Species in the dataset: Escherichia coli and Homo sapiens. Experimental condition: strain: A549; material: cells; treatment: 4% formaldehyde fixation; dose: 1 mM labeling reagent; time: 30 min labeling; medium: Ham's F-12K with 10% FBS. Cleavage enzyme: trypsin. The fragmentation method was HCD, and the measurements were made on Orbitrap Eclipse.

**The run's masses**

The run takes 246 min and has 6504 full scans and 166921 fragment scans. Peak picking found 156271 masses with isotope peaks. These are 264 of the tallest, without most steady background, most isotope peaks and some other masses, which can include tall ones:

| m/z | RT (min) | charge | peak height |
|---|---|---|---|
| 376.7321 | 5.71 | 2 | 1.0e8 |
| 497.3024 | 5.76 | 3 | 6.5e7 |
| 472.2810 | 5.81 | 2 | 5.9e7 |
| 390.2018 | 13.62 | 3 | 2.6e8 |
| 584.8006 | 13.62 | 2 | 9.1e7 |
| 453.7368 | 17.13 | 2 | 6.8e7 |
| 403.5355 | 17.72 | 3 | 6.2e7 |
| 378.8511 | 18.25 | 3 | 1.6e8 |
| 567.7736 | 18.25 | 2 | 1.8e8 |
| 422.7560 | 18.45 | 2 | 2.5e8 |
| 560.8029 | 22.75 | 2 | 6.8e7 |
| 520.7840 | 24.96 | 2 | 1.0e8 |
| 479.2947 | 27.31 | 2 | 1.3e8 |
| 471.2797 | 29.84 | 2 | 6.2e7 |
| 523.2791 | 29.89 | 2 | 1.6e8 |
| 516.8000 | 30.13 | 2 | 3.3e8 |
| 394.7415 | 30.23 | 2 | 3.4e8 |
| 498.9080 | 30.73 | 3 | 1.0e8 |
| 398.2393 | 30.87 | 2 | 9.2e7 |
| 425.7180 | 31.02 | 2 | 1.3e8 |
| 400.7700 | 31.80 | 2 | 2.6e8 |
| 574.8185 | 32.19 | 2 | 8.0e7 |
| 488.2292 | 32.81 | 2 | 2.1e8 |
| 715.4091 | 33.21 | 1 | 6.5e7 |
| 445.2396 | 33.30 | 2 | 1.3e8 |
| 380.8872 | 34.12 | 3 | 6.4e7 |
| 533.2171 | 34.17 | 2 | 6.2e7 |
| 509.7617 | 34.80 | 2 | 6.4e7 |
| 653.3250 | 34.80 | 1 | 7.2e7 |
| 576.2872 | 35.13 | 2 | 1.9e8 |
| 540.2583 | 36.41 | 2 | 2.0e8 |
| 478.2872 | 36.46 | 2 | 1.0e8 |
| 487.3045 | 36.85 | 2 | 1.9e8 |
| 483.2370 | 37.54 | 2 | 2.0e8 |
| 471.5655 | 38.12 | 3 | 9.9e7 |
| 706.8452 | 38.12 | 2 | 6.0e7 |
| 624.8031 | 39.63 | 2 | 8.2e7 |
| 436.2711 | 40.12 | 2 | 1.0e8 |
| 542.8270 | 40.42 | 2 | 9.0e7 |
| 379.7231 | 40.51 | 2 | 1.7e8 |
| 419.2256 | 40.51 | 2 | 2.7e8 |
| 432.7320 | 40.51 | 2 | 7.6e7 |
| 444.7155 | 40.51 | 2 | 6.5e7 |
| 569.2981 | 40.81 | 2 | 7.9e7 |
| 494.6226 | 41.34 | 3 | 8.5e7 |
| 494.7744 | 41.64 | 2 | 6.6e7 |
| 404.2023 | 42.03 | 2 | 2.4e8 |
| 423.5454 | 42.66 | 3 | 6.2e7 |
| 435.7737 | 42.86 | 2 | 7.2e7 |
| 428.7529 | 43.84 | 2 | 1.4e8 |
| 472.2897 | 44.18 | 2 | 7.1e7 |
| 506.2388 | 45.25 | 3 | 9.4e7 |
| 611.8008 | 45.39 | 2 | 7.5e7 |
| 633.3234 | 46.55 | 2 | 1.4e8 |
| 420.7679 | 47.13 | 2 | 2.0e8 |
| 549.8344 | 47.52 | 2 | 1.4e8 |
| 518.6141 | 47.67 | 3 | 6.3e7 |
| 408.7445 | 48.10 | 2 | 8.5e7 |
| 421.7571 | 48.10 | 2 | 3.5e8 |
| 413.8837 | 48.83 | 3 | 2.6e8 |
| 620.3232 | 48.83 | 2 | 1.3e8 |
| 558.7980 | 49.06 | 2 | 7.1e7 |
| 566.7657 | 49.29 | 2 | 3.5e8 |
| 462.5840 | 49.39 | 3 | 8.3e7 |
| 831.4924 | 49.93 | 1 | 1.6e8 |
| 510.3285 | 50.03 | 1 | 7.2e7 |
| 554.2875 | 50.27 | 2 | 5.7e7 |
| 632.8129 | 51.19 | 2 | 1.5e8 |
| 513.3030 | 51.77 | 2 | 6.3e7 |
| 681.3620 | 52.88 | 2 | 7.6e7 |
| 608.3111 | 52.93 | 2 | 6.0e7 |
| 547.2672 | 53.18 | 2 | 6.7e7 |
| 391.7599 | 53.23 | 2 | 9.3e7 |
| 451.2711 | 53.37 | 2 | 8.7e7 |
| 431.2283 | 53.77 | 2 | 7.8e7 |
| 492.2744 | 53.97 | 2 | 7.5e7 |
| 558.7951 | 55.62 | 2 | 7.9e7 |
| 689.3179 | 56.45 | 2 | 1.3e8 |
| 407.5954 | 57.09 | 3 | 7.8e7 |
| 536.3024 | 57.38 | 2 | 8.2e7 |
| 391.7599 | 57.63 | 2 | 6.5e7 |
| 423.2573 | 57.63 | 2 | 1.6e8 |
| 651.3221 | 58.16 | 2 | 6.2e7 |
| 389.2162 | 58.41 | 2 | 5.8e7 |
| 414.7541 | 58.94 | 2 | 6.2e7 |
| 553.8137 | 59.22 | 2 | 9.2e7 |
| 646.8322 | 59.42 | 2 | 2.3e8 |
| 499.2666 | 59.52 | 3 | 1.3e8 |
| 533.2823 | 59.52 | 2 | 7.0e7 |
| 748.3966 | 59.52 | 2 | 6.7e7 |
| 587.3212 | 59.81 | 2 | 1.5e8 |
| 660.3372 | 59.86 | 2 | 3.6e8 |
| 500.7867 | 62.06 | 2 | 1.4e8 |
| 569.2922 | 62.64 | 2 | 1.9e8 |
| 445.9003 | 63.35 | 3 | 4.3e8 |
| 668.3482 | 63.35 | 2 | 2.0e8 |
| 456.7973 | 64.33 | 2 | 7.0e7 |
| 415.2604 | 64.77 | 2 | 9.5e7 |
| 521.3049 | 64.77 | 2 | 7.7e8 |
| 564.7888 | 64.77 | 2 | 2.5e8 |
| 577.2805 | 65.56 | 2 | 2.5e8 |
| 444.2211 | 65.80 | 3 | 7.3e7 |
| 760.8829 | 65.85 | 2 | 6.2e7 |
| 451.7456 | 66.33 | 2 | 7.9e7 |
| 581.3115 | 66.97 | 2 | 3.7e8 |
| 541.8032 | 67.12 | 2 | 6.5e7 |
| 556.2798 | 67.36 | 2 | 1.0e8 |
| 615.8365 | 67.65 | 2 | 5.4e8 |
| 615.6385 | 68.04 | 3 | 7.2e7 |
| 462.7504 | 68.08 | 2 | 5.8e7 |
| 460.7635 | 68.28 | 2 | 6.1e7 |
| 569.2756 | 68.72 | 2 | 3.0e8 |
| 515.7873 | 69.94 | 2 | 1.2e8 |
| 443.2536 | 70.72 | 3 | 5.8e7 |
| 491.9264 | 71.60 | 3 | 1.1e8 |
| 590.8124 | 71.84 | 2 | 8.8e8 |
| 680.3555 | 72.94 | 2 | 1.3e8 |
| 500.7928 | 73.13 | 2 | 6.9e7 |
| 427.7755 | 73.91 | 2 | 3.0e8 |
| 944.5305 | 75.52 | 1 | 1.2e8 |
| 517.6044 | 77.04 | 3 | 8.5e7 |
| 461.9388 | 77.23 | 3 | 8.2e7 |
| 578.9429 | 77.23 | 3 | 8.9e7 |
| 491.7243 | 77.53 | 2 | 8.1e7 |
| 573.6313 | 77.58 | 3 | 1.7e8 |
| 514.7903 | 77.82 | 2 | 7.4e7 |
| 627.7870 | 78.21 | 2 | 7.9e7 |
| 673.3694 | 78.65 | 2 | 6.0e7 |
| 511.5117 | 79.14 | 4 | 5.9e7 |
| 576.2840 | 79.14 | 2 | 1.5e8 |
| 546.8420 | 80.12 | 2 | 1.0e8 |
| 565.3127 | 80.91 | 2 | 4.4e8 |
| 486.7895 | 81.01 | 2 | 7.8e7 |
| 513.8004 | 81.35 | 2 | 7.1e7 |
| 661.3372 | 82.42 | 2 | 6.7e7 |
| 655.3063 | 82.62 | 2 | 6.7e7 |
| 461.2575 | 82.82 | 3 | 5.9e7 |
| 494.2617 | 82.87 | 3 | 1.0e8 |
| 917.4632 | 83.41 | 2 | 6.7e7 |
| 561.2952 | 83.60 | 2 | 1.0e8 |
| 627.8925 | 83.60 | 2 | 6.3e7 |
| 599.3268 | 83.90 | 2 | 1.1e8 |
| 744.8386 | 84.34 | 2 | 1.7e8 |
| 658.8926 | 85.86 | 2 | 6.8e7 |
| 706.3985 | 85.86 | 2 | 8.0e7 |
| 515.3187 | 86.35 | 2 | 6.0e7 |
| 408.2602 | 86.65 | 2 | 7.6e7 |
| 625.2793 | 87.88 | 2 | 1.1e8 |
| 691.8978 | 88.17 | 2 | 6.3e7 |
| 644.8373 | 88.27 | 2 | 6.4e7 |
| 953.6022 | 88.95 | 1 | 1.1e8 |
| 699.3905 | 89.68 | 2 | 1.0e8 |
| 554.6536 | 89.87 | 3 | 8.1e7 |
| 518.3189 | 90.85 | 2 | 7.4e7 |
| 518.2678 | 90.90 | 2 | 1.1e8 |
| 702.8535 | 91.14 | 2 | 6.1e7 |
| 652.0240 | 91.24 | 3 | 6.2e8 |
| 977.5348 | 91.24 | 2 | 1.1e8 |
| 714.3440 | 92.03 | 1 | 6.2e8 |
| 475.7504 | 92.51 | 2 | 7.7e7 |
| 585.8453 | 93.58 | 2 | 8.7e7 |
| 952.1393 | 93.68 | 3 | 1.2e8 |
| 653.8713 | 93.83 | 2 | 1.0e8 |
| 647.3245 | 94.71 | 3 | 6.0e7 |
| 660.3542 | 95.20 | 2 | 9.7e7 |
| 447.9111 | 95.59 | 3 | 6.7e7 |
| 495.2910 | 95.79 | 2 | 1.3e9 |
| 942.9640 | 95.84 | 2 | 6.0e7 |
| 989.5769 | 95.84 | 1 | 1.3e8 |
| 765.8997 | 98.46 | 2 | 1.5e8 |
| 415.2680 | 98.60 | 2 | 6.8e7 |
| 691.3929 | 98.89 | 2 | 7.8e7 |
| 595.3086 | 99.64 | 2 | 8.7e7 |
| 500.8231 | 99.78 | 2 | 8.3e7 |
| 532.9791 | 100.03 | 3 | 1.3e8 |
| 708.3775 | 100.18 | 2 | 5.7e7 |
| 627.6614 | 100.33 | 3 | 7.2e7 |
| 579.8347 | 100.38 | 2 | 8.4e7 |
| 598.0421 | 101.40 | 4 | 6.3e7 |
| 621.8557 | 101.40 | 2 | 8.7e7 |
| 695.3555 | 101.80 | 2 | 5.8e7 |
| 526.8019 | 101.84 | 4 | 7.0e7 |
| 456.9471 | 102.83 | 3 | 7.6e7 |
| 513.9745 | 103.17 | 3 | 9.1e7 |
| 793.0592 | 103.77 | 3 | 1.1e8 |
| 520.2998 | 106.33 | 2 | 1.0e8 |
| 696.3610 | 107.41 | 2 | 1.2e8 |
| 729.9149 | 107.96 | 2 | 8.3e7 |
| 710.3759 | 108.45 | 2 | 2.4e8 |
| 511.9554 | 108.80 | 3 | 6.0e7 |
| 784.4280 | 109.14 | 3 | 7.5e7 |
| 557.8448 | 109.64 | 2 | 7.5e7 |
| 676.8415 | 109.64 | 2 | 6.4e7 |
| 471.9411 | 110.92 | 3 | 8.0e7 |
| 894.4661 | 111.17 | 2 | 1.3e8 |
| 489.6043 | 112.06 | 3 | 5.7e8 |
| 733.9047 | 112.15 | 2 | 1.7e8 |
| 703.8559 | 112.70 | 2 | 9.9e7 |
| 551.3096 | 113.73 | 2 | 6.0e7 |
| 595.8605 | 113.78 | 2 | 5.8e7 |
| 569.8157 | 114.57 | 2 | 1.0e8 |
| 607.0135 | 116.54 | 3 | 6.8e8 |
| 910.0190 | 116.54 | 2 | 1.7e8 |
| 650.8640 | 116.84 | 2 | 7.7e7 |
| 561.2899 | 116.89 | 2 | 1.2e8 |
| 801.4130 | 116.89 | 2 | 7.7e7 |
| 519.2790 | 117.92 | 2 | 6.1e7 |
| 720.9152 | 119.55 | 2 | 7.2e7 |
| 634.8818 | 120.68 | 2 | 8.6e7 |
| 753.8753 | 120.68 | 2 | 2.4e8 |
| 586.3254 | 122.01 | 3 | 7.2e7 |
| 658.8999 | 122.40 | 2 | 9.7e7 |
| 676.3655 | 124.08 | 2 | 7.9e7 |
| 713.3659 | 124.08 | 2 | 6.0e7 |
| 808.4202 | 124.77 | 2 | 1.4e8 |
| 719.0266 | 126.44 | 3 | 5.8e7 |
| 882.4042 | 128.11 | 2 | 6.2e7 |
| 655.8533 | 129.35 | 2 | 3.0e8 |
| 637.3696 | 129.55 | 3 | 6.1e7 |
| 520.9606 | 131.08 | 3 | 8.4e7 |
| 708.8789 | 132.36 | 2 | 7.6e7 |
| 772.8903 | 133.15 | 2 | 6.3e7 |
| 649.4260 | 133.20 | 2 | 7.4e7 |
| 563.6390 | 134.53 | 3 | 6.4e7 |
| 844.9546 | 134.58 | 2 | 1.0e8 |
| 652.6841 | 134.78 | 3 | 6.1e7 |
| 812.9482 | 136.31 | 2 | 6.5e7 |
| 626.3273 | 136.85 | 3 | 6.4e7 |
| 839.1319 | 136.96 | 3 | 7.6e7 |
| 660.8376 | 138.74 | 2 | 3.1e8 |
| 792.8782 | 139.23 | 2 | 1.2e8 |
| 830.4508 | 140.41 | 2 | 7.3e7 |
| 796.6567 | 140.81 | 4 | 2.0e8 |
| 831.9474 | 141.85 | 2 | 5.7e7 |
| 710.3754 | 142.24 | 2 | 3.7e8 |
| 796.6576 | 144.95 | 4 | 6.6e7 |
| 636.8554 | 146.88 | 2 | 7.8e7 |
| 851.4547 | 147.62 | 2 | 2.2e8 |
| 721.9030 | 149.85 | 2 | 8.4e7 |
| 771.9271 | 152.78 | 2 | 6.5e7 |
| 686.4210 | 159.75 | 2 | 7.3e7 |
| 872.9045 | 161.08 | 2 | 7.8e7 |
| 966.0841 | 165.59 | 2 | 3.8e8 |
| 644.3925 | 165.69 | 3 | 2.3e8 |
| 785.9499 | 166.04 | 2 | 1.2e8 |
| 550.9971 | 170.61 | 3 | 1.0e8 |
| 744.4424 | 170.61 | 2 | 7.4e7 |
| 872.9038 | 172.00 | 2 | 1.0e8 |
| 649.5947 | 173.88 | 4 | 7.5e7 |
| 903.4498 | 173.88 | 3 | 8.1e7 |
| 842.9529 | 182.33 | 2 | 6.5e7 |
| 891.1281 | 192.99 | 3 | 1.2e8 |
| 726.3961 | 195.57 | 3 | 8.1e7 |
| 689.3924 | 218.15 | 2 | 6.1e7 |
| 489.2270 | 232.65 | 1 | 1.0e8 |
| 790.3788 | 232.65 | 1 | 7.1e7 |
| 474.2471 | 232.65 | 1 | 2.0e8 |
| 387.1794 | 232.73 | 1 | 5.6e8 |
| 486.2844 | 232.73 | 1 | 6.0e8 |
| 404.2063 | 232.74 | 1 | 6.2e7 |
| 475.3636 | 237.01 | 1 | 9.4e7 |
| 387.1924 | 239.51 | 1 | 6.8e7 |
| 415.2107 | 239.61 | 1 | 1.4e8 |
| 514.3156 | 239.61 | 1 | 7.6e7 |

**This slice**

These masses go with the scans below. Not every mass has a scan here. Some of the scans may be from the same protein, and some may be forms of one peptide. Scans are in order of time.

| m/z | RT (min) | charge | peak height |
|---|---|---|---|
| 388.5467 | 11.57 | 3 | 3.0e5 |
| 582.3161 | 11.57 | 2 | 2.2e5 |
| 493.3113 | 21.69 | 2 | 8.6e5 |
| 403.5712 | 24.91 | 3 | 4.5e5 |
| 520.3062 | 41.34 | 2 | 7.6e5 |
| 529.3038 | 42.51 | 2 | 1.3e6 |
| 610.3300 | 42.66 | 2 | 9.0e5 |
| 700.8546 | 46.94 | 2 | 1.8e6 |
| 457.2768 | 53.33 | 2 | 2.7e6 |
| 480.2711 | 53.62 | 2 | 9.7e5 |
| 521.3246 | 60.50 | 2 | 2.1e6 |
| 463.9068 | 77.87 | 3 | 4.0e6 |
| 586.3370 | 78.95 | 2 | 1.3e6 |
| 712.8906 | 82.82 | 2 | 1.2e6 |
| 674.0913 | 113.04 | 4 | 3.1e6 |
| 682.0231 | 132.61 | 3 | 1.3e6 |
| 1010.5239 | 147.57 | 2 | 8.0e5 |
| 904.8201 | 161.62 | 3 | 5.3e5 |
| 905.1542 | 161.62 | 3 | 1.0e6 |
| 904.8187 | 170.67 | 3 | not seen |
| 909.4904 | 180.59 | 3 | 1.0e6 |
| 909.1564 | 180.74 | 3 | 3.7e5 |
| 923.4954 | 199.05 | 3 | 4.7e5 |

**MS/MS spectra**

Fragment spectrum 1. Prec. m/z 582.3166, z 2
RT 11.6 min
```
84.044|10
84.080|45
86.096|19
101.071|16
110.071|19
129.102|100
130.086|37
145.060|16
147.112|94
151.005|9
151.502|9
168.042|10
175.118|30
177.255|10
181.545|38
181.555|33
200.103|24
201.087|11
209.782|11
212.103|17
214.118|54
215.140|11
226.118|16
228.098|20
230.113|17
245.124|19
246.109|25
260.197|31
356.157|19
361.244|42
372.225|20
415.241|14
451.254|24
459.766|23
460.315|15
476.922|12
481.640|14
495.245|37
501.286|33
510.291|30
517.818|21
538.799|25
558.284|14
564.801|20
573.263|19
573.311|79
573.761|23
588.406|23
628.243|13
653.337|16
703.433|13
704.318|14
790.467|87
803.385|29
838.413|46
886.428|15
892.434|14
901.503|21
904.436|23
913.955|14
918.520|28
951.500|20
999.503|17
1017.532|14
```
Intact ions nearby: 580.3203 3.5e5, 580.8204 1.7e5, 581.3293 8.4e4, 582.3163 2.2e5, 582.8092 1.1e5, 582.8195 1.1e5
Fragment annotation: 147.112 = y1 +K | 260.197 = y2 +L | 361.244 = y3 +T | 460.315 = y4 +V | 588.406 = y5 +K | 703.433 = y6 +D | 790.467 = y7 +S | 918.520 = y8 +Q | 459.766 = y8^2 | 510.291 = y9^2 +T | 538.799 = y10^2 +G | 145.060 = b2 +SG | 246.109 = b3 +T | 704.318 = b7 | 803.385 = b8 +V | 904.436 = b9 +T | 129.102 = y1-18 | 130.086 = y1-17 | 901.503 = y8-17 | 451.254 = y8-17^2 | 501.286 = y9-18^2 | 228.098 = b3-18 | 356.157 = b4-18 | 886.428 = b9-18 | 999.503 = b10-18 | 573.311 = prec-18^2 | 212.103 = int(TQ-18) | 215.140 = int(TL) | 230.113 = int(TQ) | 84.044 = imm Q-17 | 84.080 = imm K-17 | 86.096 = imm L/I | 101.071 = imm Q
Shortlist:
* SGTQSDKVTLK, secure
Source protein: Vigilin (HDLBP, Q00341)
Probably co-isolated: VNIGQGSHPQK (2+, m/z 582.81): 214.118 = b2 | 372.225 = y3 | 653.337 = y6 | 838.413 = y8 | 951.500 = y9

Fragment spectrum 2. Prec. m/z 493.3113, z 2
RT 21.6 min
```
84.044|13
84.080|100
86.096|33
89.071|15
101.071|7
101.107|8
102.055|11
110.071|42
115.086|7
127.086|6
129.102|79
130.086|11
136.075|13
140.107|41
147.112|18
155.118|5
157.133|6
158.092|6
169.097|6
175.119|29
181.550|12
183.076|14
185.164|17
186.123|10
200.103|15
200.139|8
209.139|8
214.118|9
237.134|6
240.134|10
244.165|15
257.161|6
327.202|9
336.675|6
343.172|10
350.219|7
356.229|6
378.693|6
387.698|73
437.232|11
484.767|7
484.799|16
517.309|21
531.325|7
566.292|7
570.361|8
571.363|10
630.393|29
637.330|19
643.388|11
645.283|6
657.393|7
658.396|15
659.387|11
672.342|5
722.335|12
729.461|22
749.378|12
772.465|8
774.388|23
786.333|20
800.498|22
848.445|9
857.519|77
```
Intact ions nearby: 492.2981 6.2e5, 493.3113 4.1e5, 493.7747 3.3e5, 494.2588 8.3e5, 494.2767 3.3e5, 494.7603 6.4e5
Fragment annotation: 175.119 = y1 +R | 517.309 = y4 +TQI | 630.393 = y5 +I | 729.461 = y6 +V | 800.498 = y7 +A | 857.519 = y8 +G | 186.123 = b2 +KG | 257.161 = b3 +A | 356.229 = b4 +V | 570.361 = b6 +IT | 158.092 = y1-17 | 169.097 = b2-17 | 240.134 = b3-17 | 101.107 = a1 | 484.799 = prec-17^2 | 84.044 = imm Q-17 | 84.080 = imm K-17 | 86.096 = imm L/I | 101.071 = imm Q
Shortlist:
* KGAVITQIR, secure
Source protein: Vigilin (HDLBP, Q00341)
Probably co-isolated: LVHANFGTK (2+, m/z 493.77): 147.112 = y1 | 350.219 = b3 | 566.292 = y5 | 637.330 = y6 | 774.388 = y7

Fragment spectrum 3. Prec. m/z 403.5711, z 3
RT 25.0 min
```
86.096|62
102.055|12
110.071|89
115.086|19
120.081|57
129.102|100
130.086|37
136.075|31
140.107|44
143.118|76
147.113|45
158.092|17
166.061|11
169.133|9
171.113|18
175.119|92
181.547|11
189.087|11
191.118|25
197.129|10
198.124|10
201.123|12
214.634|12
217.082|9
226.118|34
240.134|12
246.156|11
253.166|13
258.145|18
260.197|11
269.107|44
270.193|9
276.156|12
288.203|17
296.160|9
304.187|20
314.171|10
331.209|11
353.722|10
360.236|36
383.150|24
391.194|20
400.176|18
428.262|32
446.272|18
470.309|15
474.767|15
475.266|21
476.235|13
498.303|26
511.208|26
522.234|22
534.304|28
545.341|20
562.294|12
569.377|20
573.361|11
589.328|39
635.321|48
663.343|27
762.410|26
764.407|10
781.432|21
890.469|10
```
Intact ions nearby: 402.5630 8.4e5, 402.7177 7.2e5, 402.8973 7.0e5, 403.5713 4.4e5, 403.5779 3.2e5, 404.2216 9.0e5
Fragment annotation: 147.113 = y1 +K | 276.156 = y2 +E | 476.235 = y4 +AE | 589.328 = y5 +L | 129.102 = y1-18 | 130.086 = y1-17 | 258.145 = y2-18 | 240.134 = b2-17 | 120.081 = b2-18^2 | 296.160 = int(LAE-18) | 314.171 = int(LAE) | 86.096 = imm L/I | 102.055 = imm E | 110.071 = imm H
Shortlist:
* KQLLHLAEEK, probable
Source protein: Vigilin (HDLBP, Q00341)
Probably co-isolated: MHNQIPQVTSDGKR (4+, m/z 403.46): 175.119 = y1 | 269.107 = b2 | 360.236 = y3 | 383.150 = b3 | 511.208 = b4 | 562.294 = y5 | 663.343 = y6 | 762.410 = y7 | 890.469 = y8

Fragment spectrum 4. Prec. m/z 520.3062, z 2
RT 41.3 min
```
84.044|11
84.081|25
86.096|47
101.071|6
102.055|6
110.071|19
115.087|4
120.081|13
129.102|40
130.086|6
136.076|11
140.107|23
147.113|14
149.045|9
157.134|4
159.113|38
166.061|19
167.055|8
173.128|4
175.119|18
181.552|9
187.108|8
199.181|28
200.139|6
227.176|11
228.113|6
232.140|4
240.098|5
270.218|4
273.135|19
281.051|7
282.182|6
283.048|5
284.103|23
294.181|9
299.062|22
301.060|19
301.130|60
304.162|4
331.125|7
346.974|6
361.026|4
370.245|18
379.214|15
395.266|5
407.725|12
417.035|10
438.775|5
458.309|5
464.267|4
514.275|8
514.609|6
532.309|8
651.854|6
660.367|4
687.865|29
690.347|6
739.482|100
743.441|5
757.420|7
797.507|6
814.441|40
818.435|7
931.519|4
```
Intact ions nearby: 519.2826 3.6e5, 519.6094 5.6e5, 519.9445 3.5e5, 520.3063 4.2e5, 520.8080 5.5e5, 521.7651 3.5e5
Fragment annotation: 175.119 = y1 +R | 232.140 = y2 +G | 458.309 = y4 +II | 739.482 = y6 +PK(+56.03) | 370.245 = y6^2 | 438.775 = y7^2 +H | 301.130 = b2 +YH | 273.135 = a2 | 395.266 = int(PK(+56.03)I) | 86.096 = imm L/I | 110.071 = imm H | 136.076 = imm Y
Shortlist:
* YHPK(+56.03)IIGR, probable
Source protein: Vigilin (HDLBP, Q00341)

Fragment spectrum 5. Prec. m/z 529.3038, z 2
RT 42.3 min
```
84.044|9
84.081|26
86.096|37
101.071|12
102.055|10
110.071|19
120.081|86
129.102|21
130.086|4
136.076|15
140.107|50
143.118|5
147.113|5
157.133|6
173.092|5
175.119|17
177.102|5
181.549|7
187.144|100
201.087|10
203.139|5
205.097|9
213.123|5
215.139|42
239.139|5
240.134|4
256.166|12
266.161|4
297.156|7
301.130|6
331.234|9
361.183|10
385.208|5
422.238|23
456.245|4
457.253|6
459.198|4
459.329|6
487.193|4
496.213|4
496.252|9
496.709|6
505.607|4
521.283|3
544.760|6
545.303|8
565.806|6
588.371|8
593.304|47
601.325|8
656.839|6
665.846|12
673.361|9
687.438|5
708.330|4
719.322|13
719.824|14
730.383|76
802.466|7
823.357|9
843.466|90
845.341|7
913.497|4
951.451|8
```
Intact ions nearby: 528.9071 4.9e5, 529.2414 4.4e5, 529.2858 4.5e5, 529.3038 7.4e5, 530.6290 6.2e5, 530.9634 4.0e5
Fragment annotation: 175.119 = y1 +R | 361.183 = y3 +GE | 545.303 = y4 +K(+56.03) | 673.361 = y5 +Q | 730.383 = y6 +G | 843.466 = y7 +I | 422.238 = y7^2 | 215.139 = b2 +TI | 187.144 = a2 | 84.044 = imm E-18 | 86.096 = imm L/I | 101.071 = imm Q | 102.055 = imm E
Shortlist:
* TIIGQK(+56.03)GER, probable
Source protein: Vigilin (HDLBP, Q00341)

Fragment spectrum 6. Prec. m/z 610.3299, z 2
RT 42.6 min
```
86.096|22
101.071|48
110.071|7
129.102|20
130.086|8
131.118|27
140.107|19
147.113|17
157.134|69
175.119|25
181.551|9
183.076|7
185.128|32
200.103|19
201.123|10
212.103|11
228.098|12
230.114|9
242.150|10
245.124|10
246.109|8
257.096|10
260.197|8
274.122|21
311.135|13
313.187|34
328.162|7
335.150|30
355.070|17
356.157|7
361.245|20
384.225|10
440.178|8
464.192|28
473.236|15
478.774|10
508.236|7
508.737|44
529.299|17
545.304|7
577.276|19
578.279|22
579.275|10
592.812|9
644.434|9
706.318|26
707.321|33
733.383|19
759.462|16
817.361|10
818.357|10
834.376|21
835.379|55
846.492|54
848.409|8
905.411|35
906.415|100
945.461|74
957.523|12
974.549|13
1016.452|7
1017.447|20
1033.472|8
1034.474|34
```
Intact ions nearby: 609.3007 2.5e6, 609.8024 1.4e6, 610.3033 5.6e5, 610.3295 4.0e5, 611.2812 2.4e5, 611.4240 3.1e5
Relative to scan 1, the neutral mass is about 56.03 Da heavier. Shared peaks include that scan's b3, y1, y2 and y3. Moved by the same mass: scan 1's y5 to 644.434, y6 to 759.462, y7 to 846.492, y8 to 974.549.
Fragment annotation: 147.113 = y1 +K | 260.197 = y2 +L | 361.245 = y3 +T | 644.434 = y5 +K(+56.03)V | 759.462 = y6 +D | 846.492 = y7 +S | 974.549 = y8 +Q | 246.109 = b3 +SGT | 129.102 = y1-18 | 130.086 = y1-17 | 957.523 = y8-17 | 478.774 = y8-18^2 | 529.299 = y9-18^2 | 228.098 = b3-18 | 356.157 = b4-18 | 86.096 = imm L/I | 101.071 = imm Q
Shortlist:
* SGTQSDK(+56.03)VTLK, probable
Source protein: Vigilin (HDLBP, Q00341)

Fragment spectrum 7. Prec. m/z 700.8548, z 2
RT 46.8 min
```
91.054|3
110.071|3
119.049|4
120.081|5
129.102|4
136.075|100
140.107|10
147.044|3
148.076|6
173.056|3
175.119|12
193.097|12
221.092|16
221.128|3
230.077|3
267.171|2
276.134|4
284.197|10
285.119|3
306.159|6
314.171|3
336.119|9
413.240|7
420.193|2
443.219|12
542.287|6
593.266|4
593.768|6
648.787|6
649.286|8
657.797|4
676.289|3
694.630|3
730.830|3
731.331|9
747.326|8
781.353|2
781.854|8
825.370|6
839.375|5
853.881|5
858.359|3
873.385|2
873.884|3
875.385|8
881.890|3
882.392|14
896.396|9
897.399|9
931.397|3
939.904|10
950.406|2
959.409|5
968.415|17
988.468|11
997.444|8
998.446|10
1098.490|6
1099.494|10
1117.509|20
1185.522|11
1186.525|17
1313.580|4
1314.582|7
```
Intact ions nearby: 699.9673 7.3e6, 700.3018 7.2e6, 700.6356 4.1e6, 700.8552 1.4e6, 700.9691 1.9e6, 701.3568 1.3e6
Fragment annotation: 175.119 = y1 +R | 676.289 = y5 | 747.326 = y6 +A | 875.385 = y7 +Q | 988.468 = y8 +L | 1117.509 = y9 +E | 284.197 = b2 +VK(+56.03) | 413.240 = b3 +E | 858.359 = y7-17 | 1099.494 = y9-18 | 267.171 = b2-17
Shortlist:
* VK(+56.03)ELQAEQEDR, probable
Source protein: Vigilin (HDLBP, Q00341)

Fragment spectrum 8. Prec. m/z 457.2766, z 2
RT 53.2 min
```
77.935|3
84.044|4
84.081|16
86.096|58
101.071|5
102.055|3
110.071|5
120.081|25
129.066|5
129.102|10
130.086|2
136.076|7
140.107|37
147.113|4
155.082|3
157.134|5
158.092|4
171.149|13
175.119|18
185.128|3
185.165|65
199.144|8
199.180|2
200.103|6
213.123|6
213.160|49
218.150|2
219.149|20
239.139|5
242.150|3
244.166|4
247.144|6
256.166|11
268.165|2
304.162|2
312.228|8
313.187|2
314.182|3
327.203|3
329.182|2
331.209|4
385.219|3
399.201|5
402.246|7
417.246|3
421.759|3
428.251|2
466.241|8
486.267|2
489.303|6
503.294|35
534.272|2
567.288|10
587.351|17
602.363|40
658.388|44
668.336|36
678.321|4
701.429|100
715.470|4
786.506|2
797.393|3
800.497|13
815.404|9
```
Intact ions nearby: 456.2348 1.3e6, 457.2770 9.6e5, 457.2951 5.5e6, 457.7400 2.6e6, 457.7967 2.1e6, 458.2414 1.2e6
Fragment annotation: 175.119 = y1 +R | 304.162 = y2 +E | 417.246 = y3 +L | 587.351 = y5 +GL | 658.388 = y6 +A | 421.759 = y7^2 +K(+56.03) | 256.166 = b2 +AK(+56.03) | 327.203 = b3 +A | 158.092 = y1-17 | 239.139 = b2-17 | 242.150 = int(AGL) | 313.187 = int(K(+56.03)AG) | 84.044 = imm E-18 | 86.096 = imm L/I | 102.055 = imm E
Shortlist:
* AK(+56.03)AGLLER, probable
Source protein: Vigilin (HDLBP, Q00341)

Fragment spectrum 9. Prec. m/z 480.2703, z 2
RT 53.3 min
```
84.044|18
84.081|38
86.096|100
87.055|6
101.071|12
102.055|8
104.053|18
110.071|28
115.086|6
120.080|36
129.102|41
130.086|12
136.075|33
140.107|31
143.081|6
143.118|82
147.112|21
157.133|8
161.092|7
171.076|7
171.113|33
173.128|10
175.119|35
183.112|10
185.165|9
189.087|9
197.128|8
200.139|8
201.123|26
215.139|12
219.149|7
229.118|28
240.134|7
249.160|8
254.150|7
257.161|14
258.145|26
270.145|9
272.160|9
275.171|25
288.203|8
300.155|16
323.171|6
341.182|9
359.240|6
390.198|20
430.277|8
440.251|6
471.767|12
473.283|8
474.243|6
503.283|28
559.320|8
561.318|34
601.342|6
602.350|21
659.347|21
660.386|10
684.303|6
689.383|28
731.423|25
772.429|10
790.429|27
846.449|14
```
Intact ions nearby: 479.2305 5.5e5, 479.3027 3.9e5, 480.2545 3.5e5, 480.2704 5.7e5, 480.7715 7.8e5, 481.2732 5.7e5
Fragment annotation: 175.119 = y1 +R | 430.277 = y3 +K(+56.03)A | 561.318 = y4 +M | 660.386 = y5 +V | 731.423 = y6 +A | 846.449 = y7 +D | 229.118 = b2 +LD | 300.155 = b3 +A | 201.123 = a2 | 272.160 = a3 | 86.096 = imm L/I | 104.053 = imm M
Shortlist:
* LDAVMK(+56.03)AR, probable
Source protein: Vigilin (HDLBP, Q00341)

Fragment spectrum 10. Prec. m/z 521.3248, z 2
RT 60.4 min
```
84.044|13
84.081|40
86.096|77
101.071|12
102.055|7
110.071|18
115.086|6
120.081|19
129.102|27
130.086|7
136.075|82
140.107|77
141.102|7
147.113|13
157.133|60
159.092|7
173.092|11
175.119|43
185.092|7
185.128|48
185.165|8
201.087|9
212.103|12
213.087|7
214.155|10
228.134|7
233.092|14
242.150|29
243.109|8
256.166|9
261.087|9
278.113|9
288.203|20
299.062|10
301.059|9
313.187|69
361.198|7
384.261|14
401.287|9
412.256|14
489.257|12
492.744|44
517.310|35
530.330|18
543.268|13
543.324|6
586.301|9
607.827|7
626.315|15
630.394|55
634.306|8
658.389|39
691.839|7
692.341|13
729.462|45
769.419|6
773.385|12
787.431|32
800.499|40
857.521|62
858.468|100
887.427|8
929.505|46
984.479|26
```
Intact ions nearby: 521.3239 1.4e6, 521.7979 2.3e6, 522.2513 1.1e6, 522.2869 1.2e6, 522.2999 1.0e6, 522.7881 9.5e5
Fragment annotation: 175.119 = y1 +R | 288.203 = y2 +I | 517.310 = y4 +TQ | 630.394 = y5 +I | 729.462 = y6 +V | 800.499 = y7 +A | 857.521 = y8 +G | 185.128 = b1 +(+56.03)-K | 242.150 = b2 +G | 313.187 = b3 +A | 412.256 = b4 +V | 157.133 = a1 | 214.155 = a2 | 384.261 = a4 | 228.134 = int(GAV) | 84.044 = imm Q-17 | 84.081 = imm K-17 | 86.096 = imm L/I | 101.071 = imm Q
Shortlist:
* (+56.03)-KGAVITQIR, uncertain
* K(+56.03)GAVITQIR, uncertain
Source protein: Vigilin (HDLBP, Q00341)

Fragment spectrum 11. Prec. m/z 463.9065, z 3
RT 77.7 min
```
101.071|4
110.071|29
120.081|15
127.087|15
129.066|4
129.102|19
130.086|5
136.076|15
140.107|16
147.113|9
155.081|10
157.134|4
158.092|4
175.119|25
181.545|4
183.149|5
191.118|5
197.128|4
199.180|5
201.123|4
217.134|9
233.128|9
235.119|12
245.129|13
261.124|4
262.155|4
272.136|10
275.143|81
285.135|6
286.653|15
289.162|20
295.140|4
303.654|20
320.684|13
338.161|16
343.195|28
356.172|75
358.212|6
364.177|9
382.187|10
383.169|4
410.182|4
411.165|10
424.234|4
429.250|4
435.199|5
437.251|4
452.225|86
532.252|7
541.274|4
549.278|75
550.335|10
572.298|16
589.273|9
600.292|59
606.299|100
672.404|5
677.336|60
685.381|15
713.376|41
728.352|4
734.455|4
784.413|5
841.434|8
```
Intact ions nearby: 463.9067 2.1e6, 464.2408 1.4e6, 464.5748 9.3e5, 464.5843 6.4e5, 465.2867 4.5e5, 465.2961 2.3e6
Fragment annotation: 175.119 = y1 +R | 289.162 = y2 +N | 452.225 = y3 +Y | 549.278 = y4 +P | 275.143 = y4^2 | 606.299 = y5 +G | 303.654 = y5^2 | 677.336 = y6 +A | 356.172 = b3 +AFH | 600.292 = b5 +PF | 713.376 = b6 +I | 784.413 = b7 +A | 841.434 = b8 +G | 158.092 = y1-17 | 272.136 = y2-17 | 435.199 = y3-17 | 532.252 = y4-17 | 589.273 = y5-17 | 295.140 = y5-17^2 | 338.161 = b3-18 | 191.118 = a2 | 572.298 = a5 | 685.381 = a6 | 101.071 = int(AG-28) | 127.087 = int(GP-28) | 129.066 = int(AG) | 155.081 = int(GP) | 217.134 = int(PF-28) | 233.128 = int(PY-28) | 235.119 = int(HP) | 245.129 = int(PF) | 261.124 = int(PY) | 285.135 = int(FH) | 358.212 = int(PFI) | 382.187 = int(FHP) | 429.250 = int(PFIA) | 110.071 = imm H | 120.081 = imm F | 136.076 = imm Y
Shortlist:
* AFHPFIAGPYNR, secure
Source protein: Vigilin (HDLBP, Q00341)

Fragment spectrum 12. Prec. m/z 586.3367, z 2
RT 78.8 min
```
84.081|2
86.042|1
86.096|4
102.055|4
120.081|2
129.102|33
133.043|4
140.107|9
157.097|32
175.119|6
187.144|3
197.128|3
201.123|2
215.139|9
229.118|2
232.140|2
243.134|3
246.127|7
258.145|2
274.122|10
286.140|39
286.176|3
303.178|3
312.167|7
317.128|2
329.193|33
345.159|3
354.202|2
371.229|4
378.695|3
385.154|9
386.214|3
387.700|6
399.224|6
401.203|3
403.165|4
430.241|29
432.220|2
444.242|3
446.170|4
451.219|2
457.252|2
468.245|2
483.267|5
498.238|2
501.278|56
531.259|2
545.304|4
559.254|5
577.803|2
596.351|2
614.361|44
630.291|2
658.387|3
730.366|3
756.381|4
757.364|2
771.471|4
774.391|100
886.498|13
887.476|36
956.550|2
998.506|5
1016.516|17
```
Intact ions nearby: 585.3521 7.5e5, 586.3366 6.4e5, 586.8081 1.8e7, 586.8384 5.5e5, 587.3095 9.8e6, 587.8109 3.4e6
Fragment annotation: 175.119 = y1 +R | 303.178 = y2 +Q | 432.220 = y3 +E | 545.304 = y4 +I | 658.387 = y5 +I | 771.471 = y6 +L | 886.498 = y7 +D | 286.176 = b2 +TK(+56.03) | 401.203 = b3 +D | 86.096 = imm L/I | 102.055 = imm E
Shortlist:
* TK(+56.03)DLIIEQR, uncertain
Source protein: Vigilin (HDLBP, Q00341), if the peptide is right

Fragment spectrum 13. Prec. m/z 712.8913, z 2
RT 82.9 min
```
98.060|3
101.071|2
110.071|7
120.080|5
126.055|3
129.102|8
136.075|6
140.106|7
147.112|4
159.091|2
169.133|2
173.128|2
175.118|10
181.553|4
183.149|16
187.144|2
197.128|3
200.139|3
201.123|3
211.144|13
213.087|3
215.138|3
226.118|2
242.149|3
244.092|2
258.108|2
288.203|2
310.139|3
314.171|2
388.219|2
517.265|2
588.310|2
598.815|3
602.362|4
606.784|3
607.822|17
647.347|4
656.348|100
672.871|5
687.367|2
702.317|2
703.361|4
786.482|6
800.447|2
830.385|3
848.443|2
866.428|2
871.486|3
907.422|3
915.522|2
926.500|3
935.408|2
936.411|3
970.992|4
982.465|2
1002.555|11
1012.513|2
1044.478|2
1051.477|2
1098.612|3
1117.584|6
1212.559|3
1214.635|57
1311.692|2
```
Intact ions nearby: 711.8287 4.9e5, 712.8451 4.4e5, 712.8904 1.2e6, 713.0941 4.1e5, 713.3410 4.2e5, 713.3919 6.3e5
Fragment annotation: 175.118 = y1 +R | 288.203 = y2 +I | 602.362 = y5 +SNL | 786.482 = y6 +K(+56.03) | 915.522 = y7 +E | 1002.555 = y8 +S | 1117.584 = y9 +D | 1214.635 = y10 +P | 607.822 = y10^2 | 1311.692 = y11 +P | 656.348 = y11^2 | 211.144 = b2 +IP | 598.815 = y10-18^2 | 647.347 = y11-18^2 | 183.149 = a2 | 213.087 = int(PD) | 310.139 = int(PPD) | 314.171 = int(EK(+56.03))
Shortlist:
* IPPDSEK(+56.03)SNLIR, probable
Source protein: Vigilin (HDLBP, Q00341)

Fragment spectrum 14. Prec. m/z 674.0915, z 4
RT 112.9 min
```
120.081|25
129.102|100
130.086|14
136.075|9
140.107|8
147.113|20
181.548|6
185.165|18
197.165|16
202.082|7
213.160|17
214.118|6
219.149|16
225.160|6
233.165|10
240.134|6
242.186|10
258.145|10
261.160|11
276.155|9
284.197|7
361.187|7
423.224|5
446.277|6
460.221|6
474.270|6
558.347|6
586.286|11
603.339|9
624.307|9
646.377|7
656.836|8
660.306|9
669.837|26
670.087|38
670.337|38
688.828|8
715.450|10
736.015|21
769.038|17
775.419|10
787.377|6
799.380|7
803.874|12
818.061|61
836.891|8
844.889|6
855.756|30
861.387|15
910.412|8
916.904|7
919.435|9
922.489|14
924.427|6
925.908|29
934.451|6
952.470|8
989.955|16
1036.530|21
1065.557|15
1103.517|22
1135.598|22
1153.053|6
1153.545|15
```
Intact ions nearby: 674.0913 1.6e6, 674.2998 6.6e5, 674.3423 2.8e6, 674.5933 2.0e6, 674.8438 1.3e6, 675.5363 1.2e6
Fragment annotation: none made
Shortlist: no confident match

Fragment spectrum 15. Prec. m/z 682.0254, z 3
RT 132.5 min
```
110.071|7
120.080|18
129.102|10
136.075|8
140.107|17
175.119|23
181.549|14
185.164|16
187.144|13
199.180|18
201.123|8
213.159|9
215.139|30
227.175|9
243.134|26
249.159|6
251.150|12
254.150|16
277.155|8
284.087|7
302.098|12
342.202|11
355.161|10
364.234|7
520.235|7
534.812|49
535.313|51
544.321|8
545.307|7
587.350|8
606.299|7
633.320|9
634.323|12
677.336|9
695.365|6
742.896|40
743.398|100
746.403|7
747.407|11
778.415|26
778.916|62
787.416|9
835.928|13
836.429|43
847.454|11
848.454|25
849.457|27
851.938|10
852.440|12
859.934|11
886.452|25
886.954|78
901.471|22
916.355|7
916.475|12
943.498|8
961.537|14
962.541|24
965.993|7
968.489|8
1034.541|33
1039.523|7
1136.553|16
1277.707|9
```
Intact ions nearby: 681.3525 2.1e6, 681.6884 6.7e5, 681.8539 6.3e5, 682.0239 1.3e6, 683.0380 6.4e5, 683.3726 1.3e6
Against scan 11, this peptide measures about 654.36 Da heavier. Shared peaks include scan 11's y1, y5 and y6.
Fragment annotation: 175.119 = y1 +R | 606.299 = y5 | 677.336 = y6 +A | 1034.541 = y9 +PFI | 787.416 = y13^2 | 851.938 = y14^2 +E | 901.471 = y15^2 +V | 965.993 = y16^2 +E | 243.134 = b2 +LE | 342.202 = b3 +V | 215.139 = a2 | 110.071 = imm H | 120.080 = imm F | 136.075 = imm Y | 852.440 = y14^2 iso1
Shortlist:
* LEVEK(+56.03)AFHPFIAGPYNR, probable
Source protein: Vigilin (HDLBP, Q00341)

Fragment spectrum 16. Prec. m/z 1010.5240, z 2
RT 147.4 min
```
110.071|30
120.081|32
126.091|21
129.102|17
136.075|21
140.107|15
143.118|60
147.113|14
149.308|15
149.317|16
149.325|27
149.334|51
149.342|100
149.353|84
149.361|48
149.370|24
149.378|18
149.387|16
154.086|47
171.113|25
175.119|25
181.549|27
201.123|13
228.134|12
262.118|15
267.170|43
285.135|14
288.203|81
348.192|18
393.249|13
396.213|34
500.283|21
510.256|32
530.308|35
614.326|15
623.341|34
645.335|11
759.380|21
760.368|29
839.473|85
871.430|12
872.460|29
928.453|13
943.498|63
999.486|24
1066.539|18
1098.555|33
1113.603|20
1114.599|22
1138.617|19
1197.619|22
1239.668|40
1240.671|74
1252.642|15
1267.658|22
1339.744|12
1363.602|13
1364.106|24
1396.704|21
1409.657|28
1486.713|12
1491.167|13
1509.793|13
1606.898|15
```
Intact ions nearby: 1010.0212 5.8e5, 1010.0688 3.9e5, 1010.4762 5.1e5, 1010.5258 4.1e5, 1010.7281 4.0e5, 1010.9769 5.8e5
Fragment annotation: 175.119 = y1 +R | 288.203 = y2 +L | 500.283 = y4 +PD | 614.326 = y5 +N | 839.473 = y7 +PK | 1138.617 = y10 +EGL | 1267.658 = y11 +E | 1396.704 = y12 +E | 1509.793 = y13 +L
Shortlist:
* (+57.02)-PLENLEEEGLPKNPDLR, uncertain
* PLE(+57.02)NLEEEGLPKNPDLR, outside chance
Source protein: 26S proteasome non-ATPase regulatory subunit 6 (PSMD6, Q15008), if the peptide is right

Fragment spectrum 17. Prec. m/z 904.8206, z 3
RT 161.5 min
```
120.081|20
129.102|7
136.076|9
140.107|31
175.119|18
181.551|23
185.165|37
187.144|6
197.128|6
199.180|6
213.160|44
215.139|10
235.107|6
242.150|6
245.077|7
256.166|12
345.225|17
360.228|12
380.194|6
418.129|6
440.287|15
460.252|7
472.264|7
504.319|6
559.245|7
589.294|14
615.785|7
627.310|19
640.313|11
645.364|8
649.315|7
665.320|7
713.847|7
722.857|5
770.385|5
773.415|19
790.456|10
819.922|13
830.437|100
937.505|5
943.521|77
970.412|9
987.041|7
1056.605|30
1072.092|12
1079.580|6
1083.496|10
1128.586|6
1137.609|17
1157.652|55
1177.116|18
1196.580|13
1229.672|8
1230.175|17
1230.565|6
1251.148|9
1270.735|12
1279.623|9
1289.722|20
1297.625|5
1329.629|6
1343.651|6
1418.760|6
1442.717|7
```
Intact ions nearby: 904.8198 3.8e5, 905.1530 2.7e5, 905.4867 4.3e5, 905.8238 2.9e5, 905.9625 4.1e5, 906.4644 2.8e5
Fragment annotation: 175.119 = y1 +R | 345.225 = y3 +AV | 460.252 = y4 +D | 589.294 = y5 +E | 773.415 = y6 +K(+56.03) | 830.437 = y7 +G | 943.521 = y8 +I | 472.264 = y8^2 | 1056.605 = y9 +I | 1157.652 = y10 +T | 1270.735 = y11 +I | 1128.586 = y20^2 | 1177.116 = y21^2 +P | 213.160 = b2 +VI | 360.228 = b3 +F | 1329.629 = b12 | 665.320 = b12^2 | 1442.717 = b13 +L | 819.922 = b15-18^2 | 185.165 = a2 | 187.144 = int(IT-28) | 197.128 = int(IT-18) | 215.139 = int(IT) | 242.150 = int(GK(+56.03)) | 245.077 = int(ED) | 120.081 = imm F
Shortlist:
* VIFPAAEDKDQDLITIIGK(+56.03)EDAVR, probable
Source protein: Vigilin (HDLBP, Q00341)

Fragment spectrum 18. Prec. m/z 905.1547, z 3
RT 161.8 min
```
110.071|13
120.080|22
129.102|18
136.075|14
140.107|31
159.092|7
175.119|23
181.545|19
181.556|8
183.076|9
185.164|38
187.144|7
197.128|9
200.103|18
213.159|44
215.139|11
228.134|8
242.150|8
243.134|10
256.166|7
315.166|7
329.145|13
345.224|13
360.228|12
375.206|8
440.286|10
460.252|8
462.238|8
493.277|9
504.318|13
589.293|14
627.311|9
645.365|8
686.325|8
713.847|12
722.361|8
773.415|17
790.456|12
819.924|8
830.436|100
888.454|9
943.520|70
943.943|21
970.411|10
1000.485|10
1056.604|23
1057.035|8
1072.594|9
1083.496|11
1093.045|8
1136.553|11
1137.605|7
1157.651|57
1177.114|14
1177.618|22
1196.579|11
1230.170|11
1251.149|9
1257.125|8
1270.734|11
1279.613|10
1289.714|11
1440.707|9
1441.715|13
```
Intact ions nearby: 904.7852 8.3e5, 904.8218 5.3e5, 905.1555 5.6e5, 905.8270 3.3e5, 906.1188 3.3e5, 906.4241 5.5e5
Fragment annotation: 175.119 = y1 +R | 345.224 = y3 +AV | 460.252 = y4 +D | 589.293 = y5 +E | 773.415 = y6 +K(+56.03) | 830.436 = y7 +G | 943.520 = y8 +I | 1056.604 = y9 +I | 1157.651 = y10 +T | 1270.734 = y11 +I | 1177.114 = y21^2 | 213.159 = b2 +VI | 360.228 = b3 +F | 819.924 = b15-18^2 | 185.164 = a2 | 187.144 = int(IT-28) | 197.128 = int(IT-18) | 215.139 = int(IT) | 242.150 = int(GK(+56.03)) | 120.080 = imm F | 1177.618 = y21^2 iso1
Shortlist:
* VIFPAAEDKDQDLITIIGK(+56.03)EDAVR isolated at M+1, probable
Source protein: Vigilin (HDLBP, Q00341)

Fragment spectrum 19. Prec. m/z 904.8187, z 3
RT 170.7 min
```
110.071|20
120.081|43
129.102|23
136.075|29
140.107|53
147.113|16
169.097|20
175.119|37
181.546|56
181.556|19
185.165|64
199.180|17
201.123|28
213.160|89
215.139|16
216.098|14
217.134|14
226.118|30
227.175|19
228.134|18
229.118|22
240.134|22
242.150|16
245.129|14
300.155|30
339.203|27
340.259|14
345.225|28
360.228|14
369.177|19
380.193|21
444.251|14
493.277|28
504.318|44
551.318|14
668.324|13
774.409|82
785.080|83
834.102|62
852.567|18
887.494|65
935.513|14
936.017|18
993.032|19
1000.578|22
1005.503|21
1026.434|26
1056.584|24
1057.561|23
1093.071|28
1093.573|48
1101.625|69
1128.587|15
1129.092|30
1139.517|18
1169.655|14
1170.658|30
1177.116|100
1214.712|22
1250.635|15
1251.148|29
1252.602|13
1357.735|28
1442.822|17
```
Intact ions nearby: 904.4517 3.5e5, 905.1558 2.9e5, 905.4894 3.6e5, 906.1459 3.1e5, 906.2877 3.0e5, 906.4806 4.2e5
Same precursor as scan 17, but 9 min later. A modification may sit on another residue here, which would move the fragments between the two sites. Shared peaks include scan 17's b2, b3, y1, y3, y20^2 and y21^2.
Fragment annotation: 175.119 = y1 +R | 345.225 = y3 +AV | 774.409 = y7 | 887.494 = y8 +I | 444.251 = y8^2 | 1000.578 = y9 +I | 1101.625 = y10 +T | 551.318 = y10^2 | 1214.712 = y11 +I | 1442.822 = y13 +DL | 935.513 = y16^2 +K(+56.03)DQ | 993.032 = y17^2 +D | 1057.561 = y18^2 +E | 1093.071 = y19^2 +A | 1128.587 = y20^2 +A | 1177.116 = y21^2 +P | 785.080 = y21^3 | 834.102 = y22^3 +F | 213.160 = b2 +VI | 360.228 = b3 +F | 185.165 = a2 | 169.097 = int(PA) | 199.180 = int(LI-28) | 201.123 = int(DL-28) | 215.139 = int(IT) | 217.134 = int(FP-28) | 227.175 = int(LI) | 229.118 = int(DL) | 240.134 = int(PAA) | 245.129 = int(FP) | 300.155 = int(DK(+56.03)) | 369.177 = int(PAAE) | 668.324 = int(PAAEDK(+56.03)) | 120.081 = imm F | 936.017 = y16^2 iso1 | 1093.573 = y19^2 iso1 | 1129.092 = y20^2 iso1
Shortlist:
* VIFPAAEDK(+56.03)DQDLITIIGKEDAVR, probable
Source protein: Vigilin (HDLBP, Q00341)

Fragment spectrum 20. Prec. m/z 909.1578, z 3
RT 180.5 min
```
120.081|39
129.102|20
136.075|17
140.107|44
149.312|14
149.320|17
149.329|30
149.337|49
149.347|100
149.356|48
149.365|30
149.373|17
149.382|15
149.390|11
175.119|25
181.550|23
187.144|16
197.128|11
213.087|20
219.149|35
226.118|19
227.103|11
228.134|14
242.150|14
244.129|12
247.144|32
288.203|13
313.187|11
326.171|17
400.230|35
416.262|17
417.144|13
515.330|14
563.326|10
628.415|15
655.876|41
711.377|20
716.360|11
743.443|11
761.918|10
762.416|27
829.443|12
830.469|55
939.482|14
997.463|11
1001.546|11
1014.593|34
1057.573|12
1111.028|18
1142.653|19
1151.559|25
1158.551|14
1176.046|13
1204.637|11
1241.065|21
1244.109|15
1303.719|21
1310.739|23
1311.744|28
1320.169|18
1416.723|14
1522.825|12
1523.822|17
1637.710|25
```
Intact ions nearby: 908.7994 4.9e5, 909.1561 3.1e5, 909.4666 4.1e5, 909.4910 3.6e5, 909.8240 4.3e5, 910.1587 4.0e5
Fragment annotation: 175.119 = y1 +R | 288.203 = y2 +L | 416.262 = y3 +Q | 515.330 = y4 +V | 628.415 = y5 +I | 743.443 = y6 +D | 830.469 = y7 +S | 1014.593 = y8 +K(+56.03) | 1142.653 = y9 +Q | 1310.739 = y11 +PA | 655.876 = y11^2 | 1522.825 = y13 +PD | 761.918 = y13^2 | 244.129 = b2 +DK | 716.360 = b6 | 829.443 = b7 +I | 226.118 = b2-18 | 227.103 = b2-17 | 326.171 = int(PEV) | 120.081 = imm F | 1311.744 = y11 iso1 | 1523.822 = y13 iso1
Shortlist:
* DKFPEVIINFPDPAQK(+56.03)SDIVQLR, probable
Source protein: Vigilin (HDLBP, Q00341)

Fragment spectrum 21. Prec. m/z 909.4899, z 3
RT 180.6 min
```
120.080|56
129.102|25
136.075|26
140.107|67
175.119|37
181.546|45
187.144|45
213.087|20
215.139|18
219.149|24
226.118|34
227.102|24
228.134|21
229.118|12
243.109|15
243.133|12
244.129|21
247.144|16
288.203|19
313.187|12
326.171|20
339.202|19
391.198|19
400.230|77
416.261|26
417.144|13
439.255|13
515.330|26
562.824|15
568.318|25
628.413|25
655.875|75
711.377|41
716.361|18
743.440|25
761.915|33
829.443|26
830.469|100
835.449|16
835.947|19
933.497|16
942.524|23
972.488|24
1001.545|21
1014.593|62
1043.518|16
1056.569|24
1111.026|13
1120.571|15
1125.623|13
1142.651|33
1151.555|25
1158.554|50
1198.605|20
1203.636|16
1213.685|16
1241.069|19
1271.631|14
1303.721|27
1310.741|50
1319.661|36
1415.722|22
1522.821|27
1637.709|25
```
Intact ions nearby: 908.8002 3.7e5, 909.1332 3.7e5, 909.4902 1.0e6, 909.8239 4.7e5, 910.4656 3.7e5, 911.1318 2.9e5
Fragment annotation: 175.119 = y1 +R | 288.203 = y2 +L | 416.261 = y3 +Q | 515.330 = y4 +V | 628.413 = y5 +I | 743.440 = y6 +D | 830.469 = y7 +S | 1014.593 = y8 +K(+56.03) | 1142.651 = y9 +Q | 1213.685 = y10 +A | 1310.741 = y11 +P | 655.875 = y11^2 | 1522.821 = y13 +PD | 761.915 = y13^2 | 835.449 = y14^2 +F | 244.129 = b2 +DK | 391.198 = b3 +F | 716.361 = b6 +PEV | 829.443 = b7 +I | 942.524 = b8 +I | 1056.569 = b9 +N | 1203.636 = b10 +F | 1415.722 = b12 +PD | 1125.623 = y9-17 | 562.824 = y9-18^2 | 226.118 = b2-18 | 227.102 = b2-17 | 213.087 = int(PD) | 228.134 = int(IN) | 229.118 = int(EV) | 313.187 = int(QK(+56.03)) | 326.171 = int(PEV) | 439.255 = int(PEVI) | 120.080 = imm F | 835.947 = y14^2 iso1
Shortlist:
* DKFPEVIINFPDPAQK(+56.03)SDIVQLR isolated at M+1, probable
Source protein: Vigilin (HDLBP, Q00341)

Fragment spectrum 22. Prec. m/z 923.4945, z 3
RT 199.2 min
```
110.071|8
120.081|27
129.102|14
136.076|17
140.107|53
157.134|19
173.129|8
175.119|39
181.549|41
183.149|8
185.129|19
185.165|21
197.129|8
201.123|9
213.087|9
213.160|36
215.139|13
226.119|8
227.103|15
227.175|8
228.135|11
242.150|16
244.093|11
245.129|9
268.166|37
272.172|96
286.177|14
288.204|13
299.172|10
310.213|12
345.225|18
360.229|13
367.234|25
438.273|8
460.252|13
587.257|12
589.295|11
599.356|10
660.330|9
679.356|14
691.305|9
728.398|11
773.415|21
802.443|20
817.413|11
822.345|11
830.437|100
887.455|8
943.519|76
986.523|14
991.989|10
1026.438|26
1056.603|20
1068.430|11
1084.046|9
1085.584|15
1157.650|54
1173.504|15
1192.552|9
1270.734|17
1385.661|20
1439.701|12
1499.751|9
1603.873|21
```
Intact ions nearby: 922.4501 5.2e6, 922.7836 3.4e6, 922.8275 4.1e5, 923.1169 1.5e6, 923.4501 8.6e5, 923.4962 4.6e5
Against scan 17, the neutral mass is about 56.02 Da heavier. Shared peaks include that scan's y4, y5, y6, y7, y8, y9, y10 and y11. Shifted by that mass: that scan's b12 to 1385.661.
Fragment annotation: 175.119 = y1 +R | 345.225 = y3 +AV | 460.252 = y4 +D | 589.295 = y5 +E | 773.415 = y6 +K(+56.03) | 830.437 = y7 +G | 943.519 = y8 +I | 1056.603 = y9 +I | 1157.650 = y10 +T | 1270.734 = y11 +I | 213.160 = b2 +VI | 360.229 = b3 +F | 599.356 = b6 +PAA | 728.398 = b7 +E | 1385.661 = b12 | 185.165 = a2 | 197.129 = int(IT-18) | 215.139 = int(IT) | 227.175 = int(LI) | 242.150 = int(GK(+56.03)) | 244.093 = int(DQ) | 245.129 = int(FP) | 120.081 = imm F
Shortlist:
* VIFPAAEDK(+56.03)DQDLITIIGK(+56.03)EDAVR, probable
Source protein: Vigilin (HDLBP, Q00341)

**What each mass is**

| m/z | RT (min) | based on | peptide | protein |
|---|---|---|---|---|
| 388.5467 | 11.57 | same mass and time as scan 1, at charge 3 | SGTQSDKVTLK | HDLBP |
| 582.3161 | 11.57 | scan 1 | SGTQSDKVTLK | HDLBP |
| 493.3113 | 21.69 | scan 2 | KGAVITQIR | HDLBP |
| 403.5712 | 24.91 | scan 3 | KQLLHLAEEK | HDLBP |
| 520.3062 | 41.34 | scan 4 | YHPK(+56.03)IIGR | HDLBP |
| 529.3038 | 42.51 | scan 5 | TIIGQK(+56.03)GER | HDLBP |
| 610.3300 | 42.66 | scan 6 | SGTQSDK(+56.03)VTLK | HDLBP |
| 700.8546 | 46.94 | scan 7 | VK(+56.03)ELQAEQEDR | HDLBP |
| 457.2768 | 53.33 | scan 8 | AK(+56.03)AGLLER | HDLBP |
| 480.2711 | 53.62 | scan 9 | LDAVMK(+56.03)AR | HDLBP |
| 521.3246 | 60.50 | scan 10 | (+56.03)-KGAVITQIR (site uncertain) | HDLBP |
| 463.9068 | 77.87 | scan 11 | AFHPFIAGPYNR | HDLBP |
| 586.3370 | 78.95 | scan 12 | TK(+56.03)DLIIEQR (only a guess) | HDLBP, if the peptide is right |
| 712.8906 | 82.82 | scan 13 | IPPDSEK(+56.03)SNLIR | HDLBP |
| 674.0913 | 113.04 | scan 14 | unlabelled | - |
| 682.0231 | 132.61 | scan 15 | LEVEK(+56.03)AFHPFIAGPYNR | HDLBP |
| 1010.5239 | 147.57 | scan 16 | (+57.02)-PLENLEEEGLPKNPDLR (only a guess) | PSMD6, if the peptide is right |
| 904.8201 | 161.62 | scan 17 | VIFPAAEDKDQDLITIIGK(+56.03)EDAVR | HDLBP |
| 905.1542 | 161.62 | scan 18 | VIFPAAEDKDQDLITIIGK(+56.03)EDAVR isolated at M+1 | HDLBP |
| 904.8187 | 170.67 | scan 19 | VIFPAAEDK(+56.03)DQDLITIIGKEDAVR | HDLBP |
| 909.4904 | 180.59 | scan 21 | DKFPEVIINFPDPAQK(+56.03)SDIVQLR isolated at M+1 | HDLBP |
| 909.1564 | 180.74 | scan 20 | DKFPEVIINFPDPAQK(+56.03)SDIVQLR | HDLBP |
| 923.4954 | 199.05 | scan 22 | VIFPAAEDK(+56.03)DQDLITIIGK(+56.03)EDAVR | HDLBP |

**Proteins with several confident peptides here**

- Scans 1, 2, 3, 4, 5, 6, 7, 8, 9, 10, 11, 13, 15, 17, 18, 19, 20, 21 and 22: 13 peptides of Vigilin (HDLBP, Q00341). These scans cover residues 133-140, 227-243, 471-482, 521-529, 535-557, 714-723, 761-784, 840-850, 1030-1048 and 1063-1079 of its 1268 residues. Scan 12 may belong here too.